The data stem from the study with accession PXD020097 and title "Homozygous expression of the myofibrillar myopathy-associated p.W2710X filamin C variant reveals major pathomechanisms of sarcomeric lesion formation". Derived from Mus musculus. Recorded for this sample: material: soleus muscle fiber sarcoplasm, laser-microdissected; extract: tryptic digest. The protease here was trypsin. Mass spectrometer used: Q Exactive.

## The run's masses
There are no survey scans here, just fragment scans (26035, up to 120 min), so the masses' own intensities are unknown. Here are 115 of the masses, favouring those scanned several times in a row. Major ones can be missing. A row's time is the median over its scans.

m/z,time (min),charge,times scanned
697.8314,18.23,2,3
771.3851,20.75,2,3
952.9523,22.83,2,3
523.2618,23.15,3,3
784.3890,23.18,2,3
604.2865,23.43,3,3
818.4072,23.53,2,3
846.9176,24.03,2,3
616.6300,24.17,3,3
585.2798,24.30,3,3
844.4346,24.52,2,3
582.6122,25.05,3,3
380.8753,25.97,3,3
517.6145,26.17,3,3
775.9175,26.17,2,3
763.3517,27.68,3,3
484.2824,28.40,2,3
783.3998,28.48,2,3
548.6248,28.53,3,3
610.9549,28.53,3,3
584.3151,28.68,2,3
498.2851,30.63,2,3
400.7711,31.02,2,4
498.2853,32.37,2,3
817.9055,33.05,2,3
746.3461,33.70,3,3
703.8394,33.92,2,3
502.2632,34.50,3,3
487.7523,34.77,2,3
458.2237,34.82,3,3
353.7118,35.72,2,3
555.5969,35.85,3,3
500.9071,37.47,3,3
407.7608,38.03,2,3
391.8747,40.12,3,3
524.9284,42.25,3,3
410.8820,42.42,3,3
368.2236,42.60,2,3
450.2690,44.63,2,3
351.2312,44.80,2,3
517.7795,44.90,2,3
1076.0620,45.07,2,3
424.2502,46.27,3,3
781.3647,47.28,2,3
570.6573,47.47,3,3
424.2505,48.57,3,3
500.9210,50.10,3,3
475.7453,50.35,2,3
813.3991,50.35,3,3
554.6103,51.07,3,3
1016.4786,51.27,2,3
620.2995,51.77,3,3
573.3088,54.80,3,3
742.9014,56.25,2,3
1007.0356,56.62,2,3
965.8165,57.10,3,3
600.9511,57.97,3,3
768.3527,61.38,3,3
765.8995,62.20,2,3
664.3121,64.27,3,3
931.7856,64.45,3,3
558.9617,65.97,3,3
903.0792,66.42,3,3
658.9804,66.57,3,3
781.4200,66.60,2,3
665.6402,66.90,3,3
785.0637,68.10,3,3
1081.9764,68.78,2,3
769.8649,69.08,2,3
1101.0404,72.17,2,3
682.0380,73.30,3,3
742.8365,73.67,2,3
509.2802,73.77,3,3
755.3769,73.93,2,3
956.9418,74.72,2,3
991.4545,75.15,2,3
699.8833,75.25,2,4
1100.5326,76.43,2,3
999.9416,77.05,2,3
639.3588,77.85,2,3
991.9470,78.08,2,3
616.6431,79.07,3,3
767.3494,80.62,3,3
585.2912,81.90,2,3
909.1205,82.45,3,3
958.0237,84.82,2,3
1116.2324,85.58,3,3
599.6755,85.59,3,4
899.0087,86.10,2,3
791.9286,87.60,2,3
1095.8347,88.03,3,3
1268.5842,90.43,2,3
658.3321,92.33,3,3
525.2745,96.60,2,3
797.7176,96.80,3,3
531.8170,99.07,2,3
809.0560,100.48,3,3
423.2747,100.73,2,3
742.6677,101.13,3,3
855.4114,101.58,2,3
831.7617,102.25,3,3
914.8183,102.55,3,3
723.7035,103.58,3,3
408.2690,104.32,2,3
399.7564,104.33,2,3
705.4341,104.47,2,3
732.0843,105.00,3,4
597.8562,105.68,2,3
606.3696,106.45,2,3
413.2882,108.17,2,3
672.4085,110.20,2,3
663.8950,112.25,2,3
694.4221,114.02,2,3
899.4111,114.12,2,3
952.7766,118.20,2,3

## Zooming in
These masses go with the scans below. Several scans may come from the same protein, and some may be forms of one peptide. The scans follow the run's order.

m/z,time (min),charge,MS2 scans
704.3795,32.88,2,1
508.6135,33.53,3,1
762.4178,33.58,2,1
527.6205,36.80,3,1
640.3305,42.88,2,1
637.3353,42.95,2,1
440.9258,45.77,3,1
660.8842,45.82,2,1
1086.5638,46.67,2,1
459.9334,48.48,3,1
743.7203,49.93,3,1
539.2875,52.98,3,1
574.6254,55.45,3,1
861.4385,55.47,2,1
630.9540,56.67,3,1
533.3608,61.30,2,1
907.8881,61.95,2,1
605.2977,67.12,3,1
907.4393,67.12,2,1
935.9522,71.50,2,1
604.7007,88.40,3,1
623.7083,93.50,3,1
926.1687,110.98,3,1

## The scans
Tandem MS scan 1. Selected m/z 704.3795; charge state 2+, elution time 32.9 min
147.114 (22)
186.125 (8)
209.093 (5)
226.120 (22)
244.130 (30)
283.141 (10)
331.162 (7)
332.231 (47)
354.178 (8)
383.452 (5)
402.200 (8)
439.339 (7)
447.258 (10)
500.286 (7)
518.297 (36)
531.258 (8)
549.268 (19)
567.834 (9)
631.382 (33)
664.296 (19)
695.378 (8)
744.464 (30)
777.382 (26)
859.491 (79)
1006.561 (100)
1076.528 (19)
Assignment: ASDKFDIIADGKK
Certainty: 0.99
Protein: Titin (Ttn, A2ASS6)
Fragment assignments:
y1 147.114
y3 332.231
y4 447.258
y5 518.297
y6 631.382
y7 744.464
y8 859.491
y9 1006.561
y10^2+ 567.834
b4 402.200
b5 549.268
b6 664.296
b7 777.382
b10 1076.528
y5-H2O 500.286
b5-H2O 531.258
prec-H2O^2+ 695.378
int GK 186.125
int DK 244.130
int SDK 331.162

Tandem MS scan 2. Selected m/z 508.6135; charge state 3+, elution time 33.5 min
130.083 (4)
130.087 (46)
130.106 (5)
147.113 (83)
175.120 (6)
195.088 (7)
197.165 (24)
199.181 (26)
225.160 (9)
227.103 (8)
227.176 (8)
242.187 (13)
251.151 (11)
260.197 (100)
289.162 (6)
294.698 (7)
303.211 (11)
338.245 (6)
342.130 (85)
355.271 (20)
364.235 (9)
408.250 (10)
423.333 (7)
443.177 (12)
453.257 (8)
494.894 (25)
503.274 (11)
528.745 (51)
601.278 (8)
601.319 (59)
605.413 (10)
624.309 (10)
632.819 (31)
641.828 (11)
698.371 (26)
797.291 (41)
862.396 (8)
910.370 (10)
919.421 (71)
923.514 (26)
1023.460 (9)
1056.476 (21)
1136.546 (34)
Assignment: KLIIHGC(cam)TPEDIK
Certainty: 0.99
Protein: Titin (Ttn, A2ASS6)
Fragment assignments:
y1 147.113
y2 260.197
y5 601.319
y7 862.396
y8 919.421
y9 1056.476
y9^2+ 528.745
y11^2+ 641.828
y12^2+ 698.371
b2 242.187
b3 355.271
b5 605.413
b5^2+ 303.211
b8 923.514
b11^2+ 632.819
y1-NH3 130.087
b2-NH3 225.160
b3-NH3 338.245
b5-NH3^2+ 294.698
b8-H2O^2+ 453.257
b11-NH3^2+ 624.309
int HG 195.088
int LI-CO 199.181
int PE 227.103
int LI 227.176
int IH 251.151
int PED 342.130
int IIH 364.235
int TPED 443.177

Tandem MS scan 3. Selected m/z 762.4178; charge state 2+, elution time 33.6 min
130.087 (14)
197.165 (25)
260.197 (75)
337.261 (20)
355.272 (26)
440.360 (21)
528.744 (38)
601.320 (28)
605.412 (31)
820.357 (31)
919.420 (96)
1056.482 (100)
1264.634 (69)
Same neutral mass as scan 2, in a different charge state and at about the same time. Recurring here: scan 2's b3, b5, y2, y5, y8, y9 and y9^2+.
Assignment: KLIIHGC(cam)TPEDIK
Certainty: 0.90
Protein: Titin (Ttn, A2ASS6)
Fragment assignments:
y2 260.197
y5 601.320
y8 919.420
y9 1056.482
y9^2+ 528.744
b3 355.272
b5 605.412
b11 1264.634
y1-NH3 130.087
b3-H2O 337.261

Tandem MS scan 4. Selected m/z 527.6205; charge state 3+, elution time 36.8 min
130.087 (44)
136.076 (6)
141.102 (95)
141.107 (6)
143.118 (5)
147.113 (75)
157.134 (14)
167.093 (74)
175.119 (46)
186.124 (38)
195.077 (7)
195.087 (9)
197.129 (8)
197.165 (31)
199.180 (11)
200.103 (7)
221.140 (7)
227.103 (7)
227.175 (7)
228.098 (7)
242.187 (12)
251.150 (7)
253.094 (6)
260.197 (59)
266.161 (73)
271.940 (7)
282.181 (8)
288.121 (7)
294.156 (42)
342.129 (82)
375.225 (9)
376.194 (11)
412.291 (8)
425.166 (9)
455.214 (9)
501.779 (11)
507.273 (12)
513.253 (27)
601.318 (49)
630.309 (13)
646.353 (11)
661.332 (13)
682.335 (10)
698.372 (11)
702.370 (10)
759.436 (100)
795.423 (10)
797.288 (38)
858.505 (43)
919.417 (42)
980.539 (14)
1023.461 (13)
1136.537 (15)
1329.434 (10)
Compared with scan 3, the neutral mass is about 57.02 Da heavier. Shared peaks include scan 3's y2, y5 and y8. Shifted by that mass: that scan's b3 to 412.291.
Assignment: (cam)-KLIIHGC(cam)TPEDIK
Certainty: 0.80
Alternatives: K(cam)LIIHGC(cam)TPEDIK (prob. 0.10)
These differ only in where the modification sits.
Protein: Titin (Ttn, A2ASS6)
Fragment assignments, taking the likeliest candidate:
y1 147.113
y2 260.197
y3 375.225
y5 601.318
y6 702.370
y8 919.417
y12^2+ 698.372
b1 186.124
b3 412.291
b8 980.539
b11^2+ 661.332
y1-NH3 130.087
y2-H2O 242.187
b2-NH3 282.181
b2-H2O^2+ 141.102
int PED 342.129
int PEDI 455.214

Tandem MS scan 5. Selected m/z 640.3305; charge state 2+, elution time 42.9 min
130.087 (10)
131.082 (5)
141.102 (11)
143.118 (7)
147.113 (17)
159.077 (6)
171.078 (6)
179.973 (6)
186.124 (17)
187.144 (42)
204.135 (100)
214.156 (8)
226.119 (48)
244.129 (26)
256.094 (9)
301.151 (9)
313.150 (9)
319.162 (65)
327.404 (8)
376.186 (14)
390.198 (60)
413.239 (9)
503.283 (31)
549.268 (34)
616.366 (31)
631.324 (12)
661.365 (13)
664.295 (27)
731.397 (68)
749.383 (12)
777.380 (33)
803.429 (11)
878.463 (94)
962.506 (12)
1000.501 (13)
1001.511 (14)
Compared with scan 1, the neutral mass is about 128.10 Da lighter. The peaks in common include scan 1's b5, b6, b7 and y1. Moved by the same mass: that scan's y3 to 204.135 (y2 here), y4 to 319.162 (y3 here), y5 to 390.198 (y4 here), y6 to 503.283 (y5 here), y7 to 616.366 (y6 here).
Assignment: ASDKFDIIADGK
Certainty: 0.99
Protein: Titin (Ttn, A2ASS6)
Fragment assignments:
y1 147.113
y2 204.135
y3 319.162
y4 390.198
y5 503.283
y6 616.366
y7 731.397
y8 878.463
b2 159.077
b5 549.268
b6 664.295
b7 777.380
y1-NH3 130.087
y2-H2O 186.124
y3-H2O 301.151
b3-H2O 256.094
a2 131.082
a7 749.383
prec-H2O^2+ 631.324
int DK 244.129
int FDI 376.186
int DIIA 413.239

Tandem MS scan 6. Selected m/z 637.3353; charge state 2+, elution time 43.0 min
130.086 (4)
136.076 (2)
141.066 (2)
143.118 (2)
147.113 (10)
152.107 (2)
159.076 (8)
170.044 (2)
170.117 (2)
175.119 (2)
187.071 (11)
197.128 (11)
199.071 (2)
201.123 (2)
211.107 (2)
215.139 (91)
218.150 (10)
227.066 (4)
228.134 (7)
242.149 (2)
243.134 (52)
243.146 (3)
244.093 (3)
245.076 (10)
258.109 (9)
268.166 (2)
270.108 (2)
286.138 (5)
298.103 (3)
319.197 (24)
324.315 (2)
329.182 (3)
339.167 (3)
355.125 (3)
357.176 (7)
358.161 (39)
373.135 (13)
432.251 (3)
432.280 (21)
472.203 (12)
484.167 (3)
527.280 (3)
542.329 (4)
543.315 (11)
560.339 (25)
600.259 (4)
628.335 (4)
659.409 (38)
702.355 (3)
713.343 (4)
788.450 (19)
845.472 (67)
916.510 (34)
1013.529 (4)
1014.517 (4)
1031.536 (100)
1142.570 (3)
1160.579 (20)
Assignment: LEDAGEVQLTAK
Certainty: 0.99
Protein: Titin (Ttn, A2ASS6)
Fragment assignments:
y1 147.113
y2 218.150
y3 319.197
y4 432.280
y5 560.339
y6 659.409
y7 788.450
y8 845.472
y9 916.510
y10 1031.536
y11 1160.579
b2 243.134
b3 358.161
y1-NH3 130.086
y2-NH3 201.123
y5-H2O 542.329
y5-NH3 543.315
y10-H2O 1013.529
y10-NH3 1014.517
y11-H2O 1142.570
a2 215.139
prec-H2O^2+ 628.335
int DA-CO 159.076
int DA 187.071
int ED-H2O 227.066
int VQ 228.134
int QL 242.149
int DAG 244.093
int ED 245.076
int AGE 258.109
int GEV 286.138
int EVQ-H2O 339.167
int EVQ 357.176
int EDAG 373.135

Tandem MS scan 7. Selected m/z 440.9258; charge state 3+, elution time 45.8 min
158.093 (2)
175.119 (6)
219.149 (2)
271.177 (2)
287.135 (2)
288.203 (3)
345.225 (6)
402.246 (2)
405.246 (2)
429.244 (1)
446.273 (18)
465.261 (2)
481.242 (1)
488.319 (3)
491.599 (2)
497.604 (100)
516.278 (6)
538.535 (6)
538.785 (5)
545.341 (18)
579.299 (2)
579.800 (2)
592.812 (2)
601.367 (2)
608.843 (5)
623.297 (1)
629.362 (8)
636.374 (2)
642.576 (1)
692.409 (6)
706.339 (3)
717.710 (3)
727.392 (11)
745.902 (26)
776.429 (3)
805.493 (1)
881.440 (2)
Assignment: KTSAQLFVTGIR
Certainty: 0.99
Protein: Titin (Ttn, A2ASS6)
Fragment assignments:
y1 175.119
y2 288.203
y3 345.225
y4 446.273
y5 545.341
y6 692.409
y7 805.493
b5 516.278
b6 629.362
b7 776.429
y1-NH3 158.093
y2-NH3 271.177
y4-NH3 429.244
a6 601.367
int SAQ 287.135

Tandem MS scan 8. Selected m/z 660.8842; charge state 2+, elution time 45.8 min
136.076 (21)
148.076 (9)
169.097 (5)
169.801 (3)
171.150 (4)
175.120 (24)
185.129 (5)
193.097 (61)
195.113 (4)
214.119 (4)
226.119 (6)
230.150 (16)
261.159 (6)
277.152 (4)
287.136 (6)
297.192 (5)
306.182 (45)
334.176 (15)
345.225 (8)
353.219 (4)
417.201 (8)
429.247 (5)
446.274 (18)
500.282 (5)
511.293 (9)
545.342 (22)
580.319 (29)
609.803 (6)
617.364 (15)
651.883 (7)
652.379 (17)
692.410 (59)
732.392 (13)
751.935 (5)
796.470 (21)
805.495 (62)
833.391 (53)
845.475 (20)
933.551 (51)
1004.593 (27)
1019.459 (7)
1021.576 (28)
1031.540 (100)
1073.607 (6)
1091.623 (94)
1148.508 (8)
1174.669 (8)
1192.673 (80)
Same neutral mass as scan 7, in a different charge state and at about the same time. Shared peaks include that scan's y1, y3, y4, y5, y6 and y7.
Assignment: KTSAQLFVTGIR
Certainty: 0.99
Protein: Titin (Ttn, A2ASS6)
Fragment assignments:
y1 175.120
y3 345.225
y4 446.274
y5 545.342
y6 692.410
y7 805.495
y8 933.551
y9 1004.593
y10 1091.623
y11 1192.673
b2 230.150
y4-NH3 429.247
y10-H2O 1073.607
y11-H2O 1174.669
b6-H2O^2+ 306.182
prec-H2O^2+ 651.883
prec-NH3^2+ 652.379
int LF 261.159
int SAQ 287.136
Probable co-eluting peptide: YKGELDESLLR, 2+, precursor 661.85. Ions: y5 617.364, y6 732.392, y7 845.475, y9 1031.540

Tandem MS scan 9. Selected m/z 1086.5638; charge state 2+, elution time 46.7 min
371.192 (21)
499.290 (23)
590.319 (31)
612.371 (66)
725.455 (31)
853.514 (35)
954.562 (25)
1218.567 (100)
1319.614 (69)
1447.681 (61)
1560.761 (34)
Assignment: LKGEALLQTPEC(cam)EIKEEGK
Certainty: 0.90
Protein: Titin (Ttn, A2ASS6)
Fragment assignments:
y5 590.319
y10 1218.567
y11 1319.614
y12 1447.681
y13 1560.761
b5 499.290
b6 612.371
b7 725.455
b8 853.514
b9 954.562
int GEAL 371.192

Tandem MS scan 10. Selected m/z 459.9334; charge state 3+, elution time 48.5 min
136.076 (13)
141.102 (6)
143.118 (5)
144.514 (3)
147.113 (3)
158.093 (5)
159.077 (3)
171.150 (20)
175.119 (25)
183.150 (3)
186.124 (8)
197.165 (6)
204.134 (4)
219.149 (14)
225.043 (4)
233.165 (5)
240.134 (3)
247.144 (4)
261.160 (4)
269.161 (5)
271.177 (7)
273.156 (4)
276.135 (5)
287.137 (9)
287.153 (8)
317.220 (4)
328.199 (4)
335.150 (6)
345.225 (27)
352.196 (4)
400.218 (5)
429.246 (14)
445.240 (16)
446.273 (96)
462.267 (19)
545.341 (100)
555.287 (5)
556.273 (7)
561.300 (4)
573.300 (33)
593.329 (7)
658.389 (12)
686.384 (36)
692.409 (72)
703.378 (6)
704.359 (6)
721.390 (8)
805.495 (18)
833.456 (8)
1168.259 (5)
Compared with scan 7, this peptide measures about 57.02 Da heavier. The peaks in common include scan 7's y1, y3, y4, y5, y6 and y7. Shifted by that mass: that scan's b5 to 573.300, b6 to 686.384, b7 to 833.456.
Assignment: (cam)-KTSAQLFVTGIR
Certainty: 0.85
Protein: Titin (Ttn, A2ASS6)
Fragment assignments:
y1 175.119
y3 345.225
y4 446.273
y5 545.341
y6 692.409
y7 805.495
b1 186.124
b4 445.240
b5 573.300
b5^2+ 287.153
b6 686.384
b7 833.456
y1-NH3 158.093
y2-NH3 271.177
y3-NH3 328.199
y4-NH3 429.246
b2-H2O 269.161
b5-H2O 555.287
b5-NH3 556.273
a6 658.389
int SA 159.077
int FV-CO 219.149
int LF-CO 233.165
int FV 247.144
int LF 261.160
int SAQ 287.137
int SAQL 400.218

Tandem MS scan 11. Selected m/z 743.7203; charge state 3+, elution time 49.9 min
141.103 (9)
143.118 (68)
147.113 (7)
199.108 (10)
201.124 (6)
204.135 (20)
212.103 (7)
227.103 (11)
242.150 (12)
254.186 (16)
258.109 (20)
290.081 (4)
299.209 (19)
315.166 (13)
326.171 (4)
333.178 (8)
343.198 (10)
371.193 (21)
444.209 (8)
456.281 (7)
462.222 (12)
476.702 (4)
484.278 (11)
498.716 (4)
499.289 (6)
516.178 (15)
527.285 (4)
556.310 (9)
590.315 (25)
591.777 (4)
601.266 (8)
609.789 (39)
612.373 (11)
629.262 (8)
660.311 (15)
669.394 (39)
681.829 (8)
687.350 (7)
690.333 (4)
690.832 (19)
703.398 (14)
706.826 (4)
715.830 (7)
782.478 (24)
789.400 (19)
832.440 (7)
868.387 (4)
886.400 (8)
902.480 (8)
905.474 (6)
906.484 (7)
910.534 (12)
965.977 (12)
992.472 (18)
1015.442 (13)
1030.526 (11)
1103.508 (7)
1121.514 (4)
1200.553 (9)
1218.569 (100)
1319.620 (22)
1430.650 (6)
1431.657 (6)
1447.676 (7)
Relative to scan 9, this peptide measures about 57.03 Da heavier. Recurring here: that scan's y5, y10, y11 and y12. Shifted by that mass: scan 9's b5 to 556.310, b6 to 669.394, b7 to 782.478, b8 to 910.534.
Assignment: (cam)-LKGEALLQTPEC(cam)EIKEEGK
Certainty: 0.70
Protein: Titin (Ttn, A2ASS6), if the peptide is right
Fragment assignments:
y1 147.113
y2 204.135
y3 333.178
y4 462.222
y5 590.315
y6 703.398
y7 832.440
y8 992.472
y9 1121.514
y10 1218.569
y10^2+ 609.789
y11 1319.620
y11^2+ 660.311
y12 1447.676
y17^2+ 965.977
b2 299.209
b5 556.310
b6 669.394
b7 782.478
b8 910.534
y3-H2O 315.166
y4-H2O 444.209
y6-H2O^2+ 343.198
y9-H2O 1103.508
y10-H2O 1200.553
y12-NH3 1430.650
y12-NH3^2+ 715.830
b2-H2O^2+ 141.103
a1 143.118
int TP 199.108
int PE 227.103
int LQ 242.150
int GEA 258.109
int EC(cam) 290.081
int GEAL 371.193
int LLQT 456.281
int PEC(cam)E 516.178
int PEC(cam)EI 629.262
y12-NH3 iso1 1431.657

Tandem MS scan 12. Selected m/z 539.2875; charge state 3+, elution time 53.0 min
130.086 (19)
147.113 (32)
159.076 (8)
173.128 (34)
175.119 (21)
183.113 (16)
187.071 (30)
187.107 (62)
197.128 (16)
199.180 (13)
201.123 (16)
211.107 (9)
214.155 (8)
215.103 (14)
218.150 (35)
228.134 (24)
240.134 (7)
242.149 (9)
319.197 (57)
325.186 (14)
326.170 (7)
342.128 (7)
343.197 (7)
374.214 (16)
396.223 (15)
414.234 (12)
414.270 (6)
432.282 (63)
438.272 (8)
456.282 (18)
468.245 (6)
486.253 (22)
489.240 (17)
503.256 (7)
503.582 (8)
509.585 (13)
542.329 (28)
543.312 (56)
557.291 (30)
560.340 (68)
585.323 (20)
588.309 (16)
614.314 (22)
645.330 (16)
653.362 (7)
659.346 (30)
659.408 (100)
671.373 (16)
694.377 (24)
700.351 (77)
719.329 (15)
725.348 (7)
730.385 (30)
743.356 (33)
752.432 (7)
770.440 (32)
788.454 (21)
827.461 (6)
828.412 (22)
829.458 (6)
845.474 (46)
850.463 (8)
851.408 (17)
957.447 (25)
Relative to scan 6, this peptide measures about 342.18 Da heavier. Shared peaks include that scan's y1, y2, y3, y4, y5, y6, y7 and y8. Moved by the same mass: that scan's b2 to 585.323 (b5 here), b3 to 700.351 (b6 here).
Assignment: DVKLEDAGEVQLTAK
Certainty: 0.99
Protein: Titin (Ttn, A2ASS6)
Fragment assignments:
y1 147.113
y2 218.150
y3 319.197
y4 432.282
y5 560.340
y6 659.408
y7 788.454
y8 845.474
b2 215.103
b3 343.197
b4 456.282
b5 585.323
b6 700.351
b8 828.412
b9 957.447
y1-NH3 130.086
y2-NH3 201.123
y4-H2O 414.270
y5-H2O 542.329
y5-NH3 543.312
y7-H2O 770.440
y8-H2O 827.461
y8-H2O^2+ 414.234
b3-H2O 325.186
b3-NH3 326.170
b4-H2O 438.272
a2 187.107
int DA-CO 159.076
int DA 187.071
int QL-CO 214.155
int VQ 228.134
int QL 242.149
int KLED 486.253

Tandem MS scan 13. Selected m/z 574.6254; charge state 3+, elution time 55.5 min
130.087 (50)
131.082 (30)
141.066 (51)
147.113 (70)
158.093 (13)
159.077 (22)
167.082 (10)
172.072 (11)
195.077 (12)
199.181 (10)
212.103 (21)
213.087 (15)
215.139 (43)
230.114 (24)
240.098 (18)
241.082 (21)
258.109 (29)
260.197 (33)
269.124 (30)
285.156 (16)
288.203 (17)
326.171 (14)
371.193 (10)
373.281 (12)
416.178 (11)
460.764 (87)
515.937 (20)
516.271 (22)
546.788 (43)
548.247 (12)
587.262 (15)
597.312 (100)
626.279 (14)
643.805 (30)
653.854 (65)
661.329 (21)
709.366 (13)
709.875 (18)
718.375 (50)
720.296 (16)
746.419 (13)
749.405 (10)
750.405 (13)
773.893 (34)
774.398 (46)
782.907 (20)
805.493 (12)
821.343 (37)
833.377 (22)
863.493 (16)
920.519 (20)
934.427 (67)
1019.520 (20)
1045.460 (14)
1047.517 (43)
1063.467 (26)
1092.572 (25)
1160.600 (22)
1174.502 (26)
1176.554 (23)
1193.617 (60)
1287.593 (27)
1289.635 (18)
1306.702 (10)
Assignment: GTQEITGDDRFELIK
Certainty: 0.90
Protein: Titin (Ttn, A2ASS6)
Fragment assignments:
y1 147.113
y2 260.197
y3 373.281
y6 805.493
y7 920.519
y7^2+ 460.764
y9 1092.572
y9^2+ 546.788
y10 1193.617
y10^2+ 597.312
y11 1306.702
y11^2+ 653.854
y12^2+ 718.375
b2 159.077
b4 416.178
y1-NH3 130.087
y12-H2O^2+ 709.366
y13-NH3^2+ 773.893
b2-H2O 141.066
b3-H2O 269.124
a2 131.082
int TQ-H2O 212.103
int IT 215.139
int TQ 230.114
int QE-H2O 240.098
int QE 258.109
int QEI 371.193
int DRFE 548.247
y13-NH3^2+ iso1 774.398

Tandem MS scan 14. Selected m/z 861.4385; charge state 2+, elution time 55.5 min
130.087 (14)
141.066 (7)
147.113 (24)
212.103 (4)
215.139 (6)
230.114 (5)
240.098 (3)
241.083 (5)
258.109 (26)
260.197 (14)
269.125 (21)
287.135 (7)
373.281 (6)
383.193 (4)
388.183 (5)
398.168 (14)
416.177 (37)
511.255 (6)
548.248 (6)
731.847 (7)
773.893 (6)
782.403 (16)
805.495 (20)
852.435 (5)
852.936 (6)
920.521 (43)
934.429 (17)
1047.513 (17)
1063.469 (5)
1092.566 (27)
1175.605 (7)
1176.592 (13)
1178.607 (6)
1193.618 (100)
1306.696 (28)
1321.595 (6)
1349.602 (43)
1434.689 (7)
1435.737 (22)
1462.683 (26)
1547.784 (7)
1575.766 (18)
The same neutral mass as scan 13, in a different charge state and at about the same time. Recurring here: that scan's y1, y2, y3, y6, y7, y9, y10 and y11.
Assignment: GTQEITGDDRFELIK
Certainty: 0.99
Protein: Titin (Ttn, A2ASS6)
Fragment assignments:
y1 147.113
y2 260.197
y3 373.281
y6 805.495
y7 920.521
y9 1092.566
y10 1193.618
y11 1306.696
y12 1435.737
y13^2+ 782.403
b3 287.135
b4 416.177
b12 1349.602
b13 1462.683
b13^2+ 731.847
b14 1575.766
y1-NH3 130.087
y10-H2O 1175.605
y10-NH3 1176.592
y13-NH3^2+ 773.893
b2-H2O 141.066
b3-H2O 269.125
b4-H2O 398.168
b5-H2O 511.255
a4 388.183
a12 1321.595
a13 1434.689
prec-H2O^2+ 852.435
int TQ-H2O 212.103
int IT 215.139
int TQ 230.114
int QE-H2O 240.098
int QE 258.109
int DRFE 548.248
prec-H2O^2+ iso1 852.936

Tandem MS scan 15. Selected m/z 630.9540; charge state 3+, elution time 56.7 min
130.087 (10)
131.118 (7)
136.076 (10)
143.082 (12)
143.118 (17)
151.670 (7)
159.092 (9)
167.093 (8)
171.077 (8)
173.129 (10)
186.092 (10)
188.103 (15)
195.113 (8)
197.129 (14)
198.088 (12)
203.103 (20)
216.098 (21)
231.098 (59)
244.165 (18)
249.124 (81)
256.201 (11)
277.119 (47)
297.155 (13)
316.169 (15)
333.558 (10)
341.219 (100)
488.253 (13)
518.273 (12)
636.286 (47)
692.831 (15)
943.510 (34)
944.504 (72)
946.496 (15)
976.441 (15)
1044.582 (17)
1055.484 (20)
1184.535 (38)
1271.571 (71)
Assignment: FETEISEDDIH(cam)ANWK
Certainty: 0.30
Protein: Titin (Ttn, A2ASS6), if the peptide is right
Fragment assignments:
y4 518.273
y8 1055.484
y9 1184.535
y10 1271.571
y10^2+ 636.286
y11^2+ 692.831
b2 277.119
y1-NH3 130.087
y2-NH3 316.169
a2 249.124
immonium W 159.092

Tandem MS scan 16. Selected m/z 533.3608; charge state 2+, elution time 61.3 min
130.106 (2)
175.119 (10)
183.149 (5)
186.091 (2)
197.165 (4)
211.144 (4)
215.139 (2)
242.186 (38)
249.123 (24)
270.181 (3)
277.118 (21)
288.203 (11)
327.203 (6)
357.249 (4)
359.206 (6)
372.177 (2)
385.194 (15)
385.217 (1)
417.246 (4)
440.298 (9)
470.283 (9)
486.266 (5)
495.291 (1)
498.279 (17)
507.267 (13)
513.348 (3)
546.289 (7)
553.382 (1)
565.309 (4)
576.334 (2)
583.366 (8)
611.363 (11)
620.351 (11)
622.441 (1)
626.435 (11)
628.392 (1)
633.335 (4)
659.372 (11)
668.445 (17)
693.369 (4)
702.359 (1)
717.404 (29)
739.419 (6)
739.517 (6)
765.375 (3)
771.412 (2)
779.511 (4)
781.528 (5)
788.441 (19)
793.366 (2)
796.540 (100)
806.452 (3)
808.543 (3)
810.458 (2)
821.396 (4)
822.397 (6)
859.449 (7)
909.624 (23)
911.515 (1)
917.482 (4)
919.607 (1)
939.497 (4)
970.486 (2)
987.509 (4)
Assignment: (cam)-VIGLLRPLK
Certainty: 0.85
Protein: Titin (Ttn, A2ASS6)
Fragment assignments:
y3 357.249
y4 513.348
y5 626.435
y6 739.517
y7 796.540
y8 909.624
b2 270.181
b3 327.203
b8 919.607
y7-NH3 779.511
a2 242.186
int GLLR 440.298

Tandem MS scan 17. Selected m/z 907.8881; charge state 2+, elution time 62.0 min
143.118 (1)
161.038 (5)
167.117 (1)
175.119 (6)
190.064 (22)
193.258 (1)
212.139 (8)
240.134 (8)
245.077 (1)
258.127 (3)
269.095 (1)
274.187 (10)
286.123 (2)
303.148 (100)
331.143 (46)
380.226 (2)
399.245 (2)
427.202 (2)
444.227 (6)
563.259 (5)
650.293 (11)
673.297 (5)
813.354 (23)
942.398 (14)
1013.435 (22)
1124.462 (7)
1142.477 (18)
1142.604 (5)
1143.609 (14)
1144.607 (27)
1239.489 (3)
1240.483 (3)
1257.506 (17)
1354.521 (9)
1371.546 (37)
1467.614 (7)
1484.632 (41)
Assignment: (cam)-C(cam)LLNDEAEYSC(cam)EVR
Certainty: 0.45
Protein: Titin (Ttn, A2ASS6), if the peptide is right
Fragment assignments:
y1 175.119
y2 274.187
y4 563.259
y5 650.293
y6 813.354
y7 942.398
y8 1013.435
y9 1142.477
y10 1257.506
y11 1371.546
y12 1484.632
b2 331.143
b3 444.227
b5 673.297
y9-H2O 1124.462
y10-H2O 1239.489
y10-NH3 1240.483
y11-NH3 1354.521
y12-NH3 1467.614
a1 190.064
a2 303.148
int DE 245.077

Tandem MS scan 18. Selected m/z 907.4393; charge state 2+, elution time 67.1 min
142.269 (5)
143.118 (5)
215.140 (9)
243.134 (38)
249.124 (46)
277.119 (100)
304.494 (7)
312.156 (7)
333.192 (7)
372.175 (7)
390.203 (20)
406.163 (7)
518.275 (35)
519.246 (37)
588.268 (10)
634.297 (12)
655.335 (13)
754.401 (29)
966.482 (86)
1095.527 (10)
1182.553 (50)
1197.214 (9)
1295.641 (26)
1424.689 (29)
Assignment: FEIELSEPDVHGQWK
Certainty: 0.99
Protein: Titin (Ttn, A2ASS6)
Fragment assignments:
y2 333.192
y4 518.275
y5 655.335
y6 754.401
y8 966.482
y9 1095.527
y10 1182.553
y11 1295.641
y12 1424.689
b2 277.119
b3 390.203
b4 519.246
a2 249.124
int EI-CO 215.140
int EI 243.134
int PDV 312.156
int EIE 372.175
int PDVHGQ 634.297

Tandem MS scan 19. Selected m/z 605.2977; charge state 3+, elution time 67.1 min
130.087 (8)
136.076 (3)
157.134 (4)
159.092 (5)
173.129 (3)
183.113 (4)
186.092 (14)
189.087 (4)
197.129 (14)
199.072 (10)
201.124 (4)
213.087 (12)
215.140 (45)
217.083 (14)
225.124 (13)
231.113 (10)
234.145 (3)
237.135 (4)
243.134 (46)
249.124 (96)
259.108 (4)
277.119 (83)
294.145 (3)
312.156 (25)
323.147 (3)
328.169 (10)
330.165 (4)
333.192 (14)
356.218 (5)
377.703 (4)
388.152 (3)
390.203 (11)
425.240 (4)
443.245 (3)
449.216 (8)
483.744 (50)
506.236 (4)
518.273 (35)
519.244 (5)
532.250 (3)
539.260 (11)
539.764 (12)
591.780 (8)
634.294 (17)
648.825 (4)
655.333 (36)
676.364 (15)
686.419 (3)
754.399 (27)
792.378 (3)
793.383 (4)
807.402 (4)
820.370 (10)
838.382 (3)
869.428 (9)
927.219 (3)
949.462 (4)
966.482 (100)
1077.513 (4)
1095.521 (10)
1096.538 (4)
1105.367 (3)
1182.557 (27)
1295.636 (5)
The same neutral mass as scan 18, in a different charge state and at about the same time. The peaks in common include scan 18's y2, y4, y5, y6, y8, y9, y10 and y11.
Assignment: FEIELSEPDVHGQWK
Certainty: 0.99
Protein: Titin (Ttn, A2ASS6)
Fragment assignments:
y2 333.192
y4 518.273
y5 655.333
y5^2+ 328.169
y6 754.399
y6^2+ 377.703
y7 869.428
y8 966.482
y8^2+ 483.744
y9 1095.521
y10 1182.557
y10^2+ 591.780
y11 1295.636
b2 277.119
b3 390.203
b4 519.244
y1-NH3 130.087
y8-NH3 949.462
y9-H2O 1077.513
y9-H2O^2+ 539.260
b2-H2O 259.108
a2 249.124
int LS-CO 173.129
int LS-H2O 183.113
int SE-CO 189.087
int SE-H2O 199.072
int LS 201.124
int PD 213.087
int EI-CO 215.140
int SE 217.083
int EI-H2O 225.124
int VH 237.135
int EI 243.134
int PDV 312.156
int HGQ 323.147
int ELS 330.165
int IEL 356.218
int PDVH 449.216
int PDVHG 506.236
int PDVHGQ 634.294
immonium W 159.092
y9-H2O^2+ iso1 539.764

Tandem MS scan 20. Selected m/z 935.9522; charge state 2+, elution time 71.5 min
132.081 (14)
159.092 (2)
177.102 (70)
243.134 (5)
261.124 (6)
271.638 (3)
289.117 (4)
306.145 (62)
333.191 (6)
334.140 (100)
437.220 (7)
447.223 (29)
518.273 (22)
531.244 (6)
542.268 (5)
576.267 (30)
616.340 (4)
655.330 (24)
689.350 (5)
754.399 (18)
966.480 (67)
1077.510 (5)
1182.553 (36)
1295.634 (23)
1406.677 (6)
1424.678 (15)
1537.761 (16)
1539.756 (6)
Against scan 19, this peptide measures about 57.02 Da heavier. The peaks in common include that scan's y2, y4, y5, y6, y8, y10 and y11. Moved by the same mass: scan 19's b2 to 334.140, b3 to 447.223, b4 to 576.267.
Assignment: (cam)-FEIELSEPDVHGQWK
Certainty: 0.70
Protein: Titin (Ttn, A2ASS6), if the peptide is right
Fragment assignments:
y2 333.191
y4 518.273
y5 655.330
y6 754.399
y8 966.480
y10 1182.553
y11 1295.634
y12 1424.678
y13 1537.761
b2 334.140
b3 447.223
b4 576.267
b5 689.350
y9-H2O 1077.510
y12-H2O 1406.677
a1 177.102
a2 306.145
int EI 243.134
immonium W 159.092

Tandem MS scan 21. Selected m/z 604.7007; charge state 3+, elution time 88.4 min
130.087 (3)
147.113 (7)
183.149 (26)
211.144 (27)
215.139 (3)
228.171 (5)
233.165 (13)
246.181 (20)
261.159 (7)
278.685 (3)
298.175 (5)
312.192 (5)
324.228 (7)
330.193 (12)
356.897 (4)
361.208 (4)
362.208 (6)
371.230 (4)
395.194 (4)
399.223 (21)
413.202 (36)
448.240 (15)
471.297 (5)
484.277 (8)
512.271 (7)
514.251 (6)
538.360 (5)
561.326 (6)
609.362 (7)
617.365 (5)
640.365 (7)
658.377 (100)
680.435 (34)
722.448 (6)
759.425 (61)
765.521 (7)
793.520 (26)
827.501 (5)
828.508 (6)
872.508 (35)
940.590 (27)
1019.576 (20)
Assignment: VKELPLIFITPLSDVK
Certainty: 0.99
Protein: Titin (Ttn, A2ASS6)
Fragment assignments:
y1 147.113
y2 246.181
y3 361.208
y4 448.240
y5 561.326
y6 658.377
y7 759.425
y8 872.508
y9 1019.576
b2 228.171
b6 680.435
b7 793.520
b8 940.590
y1-NH3 130.087
y6-H2O 640.365
b2-NH3 211.144
a7 765.521
int IT 215.139
int IF-CO 233.165
int IF 261.159
int PLS 298.175
int ITP 312.192
int LPL 324.228
int FIT 362.208
int KEL 371.230
int TPLS 399.223
int PLSD 413.202
int PLIF 471.297
int PLSDV 512.271

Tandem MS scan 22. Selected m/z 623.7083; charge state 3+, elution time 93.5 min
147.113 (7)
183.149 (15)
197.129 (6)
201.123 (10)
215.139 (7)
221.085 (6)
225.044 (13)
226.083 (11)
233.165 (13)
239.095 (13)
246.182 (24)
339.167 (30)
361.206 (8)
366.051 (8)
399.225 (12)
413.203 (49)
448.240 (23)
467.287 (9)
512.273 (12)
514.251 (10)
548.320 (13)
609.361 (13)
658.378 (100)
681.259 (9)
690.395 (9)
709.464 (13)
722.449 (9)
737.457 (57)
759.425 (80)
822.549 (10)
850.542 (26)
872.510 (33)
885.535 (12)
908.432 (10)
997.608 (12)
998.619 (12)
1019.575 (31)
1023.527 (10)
Compared with scan 21, the neutral mass is about 57.02 Da heavier. The peaks in common include scan 21's y1, y2, y3, y4, y6, y7, y8 and y9. Shifted by that mass: that scan's b6 to 737.457, b7 to 850.542, b8 to 997.608.
Assignment: (cam)-VKELPLIFITPLSDVK
Certainty: 0.55
Alternatives: VK(cam)ELPLIFITPLSDVK (prob. 0.10); VKE(cam)LPLIFITPLSDVK (prob. 0.10)
These differ only in where the modification sits.
Protein: Titin (Ttn, A2ASS6), if the peptide is right
Fragment assignments, taking the likeliest candidate:
y1 147.113
y2 246.182
y3 361.206
y4 448.240
y6 658.378
y7 759.425
y8 872.510
y9 1019.575
b6 737.457
b7 850.542
b8 997.608
a6 709.464
a7 822.549
int IT-H2O 197.129
int LS 201.123
int IT 215.139
int TPLS 399.225
int PLSD 413.203
int PLSDV 512.273
b8 iso1 998.619

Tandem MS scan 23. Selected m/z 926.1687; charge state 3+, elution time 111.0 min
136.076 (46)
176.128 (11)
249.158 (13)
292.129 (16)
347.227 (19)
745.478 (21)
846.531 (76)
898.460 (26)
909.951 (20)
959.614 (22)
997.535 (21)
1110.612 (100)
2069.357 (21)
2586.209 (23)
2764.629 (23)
Assignment: (cam)-VKLDQAGEVLYQAC(cam)NAITTAILTVK
Certainty: 0.30
Protein: Titin (Ttn, A2ASS6), if the peptide is right
Fragment assignments:
y3 347.227
y7 745.478
y8 846.531
y9 959.614
b8 898.460
b9 997.535
b10 1110.612
int YQ 292.129
immonium Y 136.076

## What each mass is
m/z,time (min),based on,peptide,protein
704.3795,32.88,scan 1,ASDKFDIIADGKK,Ttn
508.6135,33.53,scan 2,KLIIHGC(cam)TPEDIK,Ttn
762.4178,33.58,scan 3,KLIIHGC(cam)TPEDIK,Ttn
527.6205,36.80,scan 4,(cam)-KLIIHGC(cam)TPEDIK (site uncertain),Ttn
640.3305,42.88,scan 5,ASDKFDIIADGK,Ttn
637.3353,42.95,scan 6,LEDAGEVQLTAK,Ttn
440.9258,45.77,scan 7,KTSAQLFVTGIR,Ttn
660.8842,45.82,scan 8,KTSAQLFVTGIR,Ttn
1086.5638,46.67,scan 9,LKGEALLQTPEC(cam)EIKEEGK,Ttn
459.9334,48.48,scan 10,(cam)-KTSAQLFVTGIR,Ttn
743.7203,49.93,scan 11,(cam)-LKGEALLQTPEC(cam)EIKEEGK (uncertain),"Ttn, if the peptide is right"
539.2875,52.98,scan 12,DVKLEDAGEVQLTAK,Ttn
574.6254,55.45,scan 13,GTQEITGDDRFELIK,Ttn
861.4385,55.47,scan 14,GTQEITGDDRFELIK,Ttn
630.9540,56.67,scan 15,FETEISEDDIH(cam)ANWK (only a guess),"Ttn, if the peptide is right"
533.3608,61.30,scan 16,(cam)-VIGLLRPLK,Ttn
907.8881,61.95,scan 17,(cam)-C(cam)LLNDEAEYSC(cam)EVR (only a guess),"Ttn, if the peptide is right"
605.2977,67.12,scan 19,FEIELSEPDVHGQWK,Ttn
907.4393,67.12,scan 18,FEIELSEPDVHGQWK,Ttn
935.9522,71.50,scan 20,(cam)-FEIELSEPDVHGQWK (uncertain),"Ttn, if the peptide is right"
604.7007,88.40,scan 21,VKELPLIFITPLSDVK,Ttn
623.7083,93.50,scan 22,(cam)-VKELPLIFITPLSDVK (uncertain),"Ttn, if the peptide is right"
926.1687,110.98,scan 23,(cam)-VKLDQAGEVLYQAC(cam)NAITTAILTVK (only a guess),"Ttn, if the peptide is right"

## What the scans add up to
- Scans 1, 2, 3, 4, 5, 6, 7, 8, 9, 10, 12, 13, 14, 16, 18, 19 and 21: 11 peptides of Titin (Ttn, A2ASS6). These scans cover residues 13315-13327, 13351-13362, 13559-13573, 13624-13639, 13664-13678, 13930-13948, 13984-13992, 14045-14059 and 14129-14141 of its 35213 residues. Scans 11, 15, 17, 20, 22 and 23 may belong here too.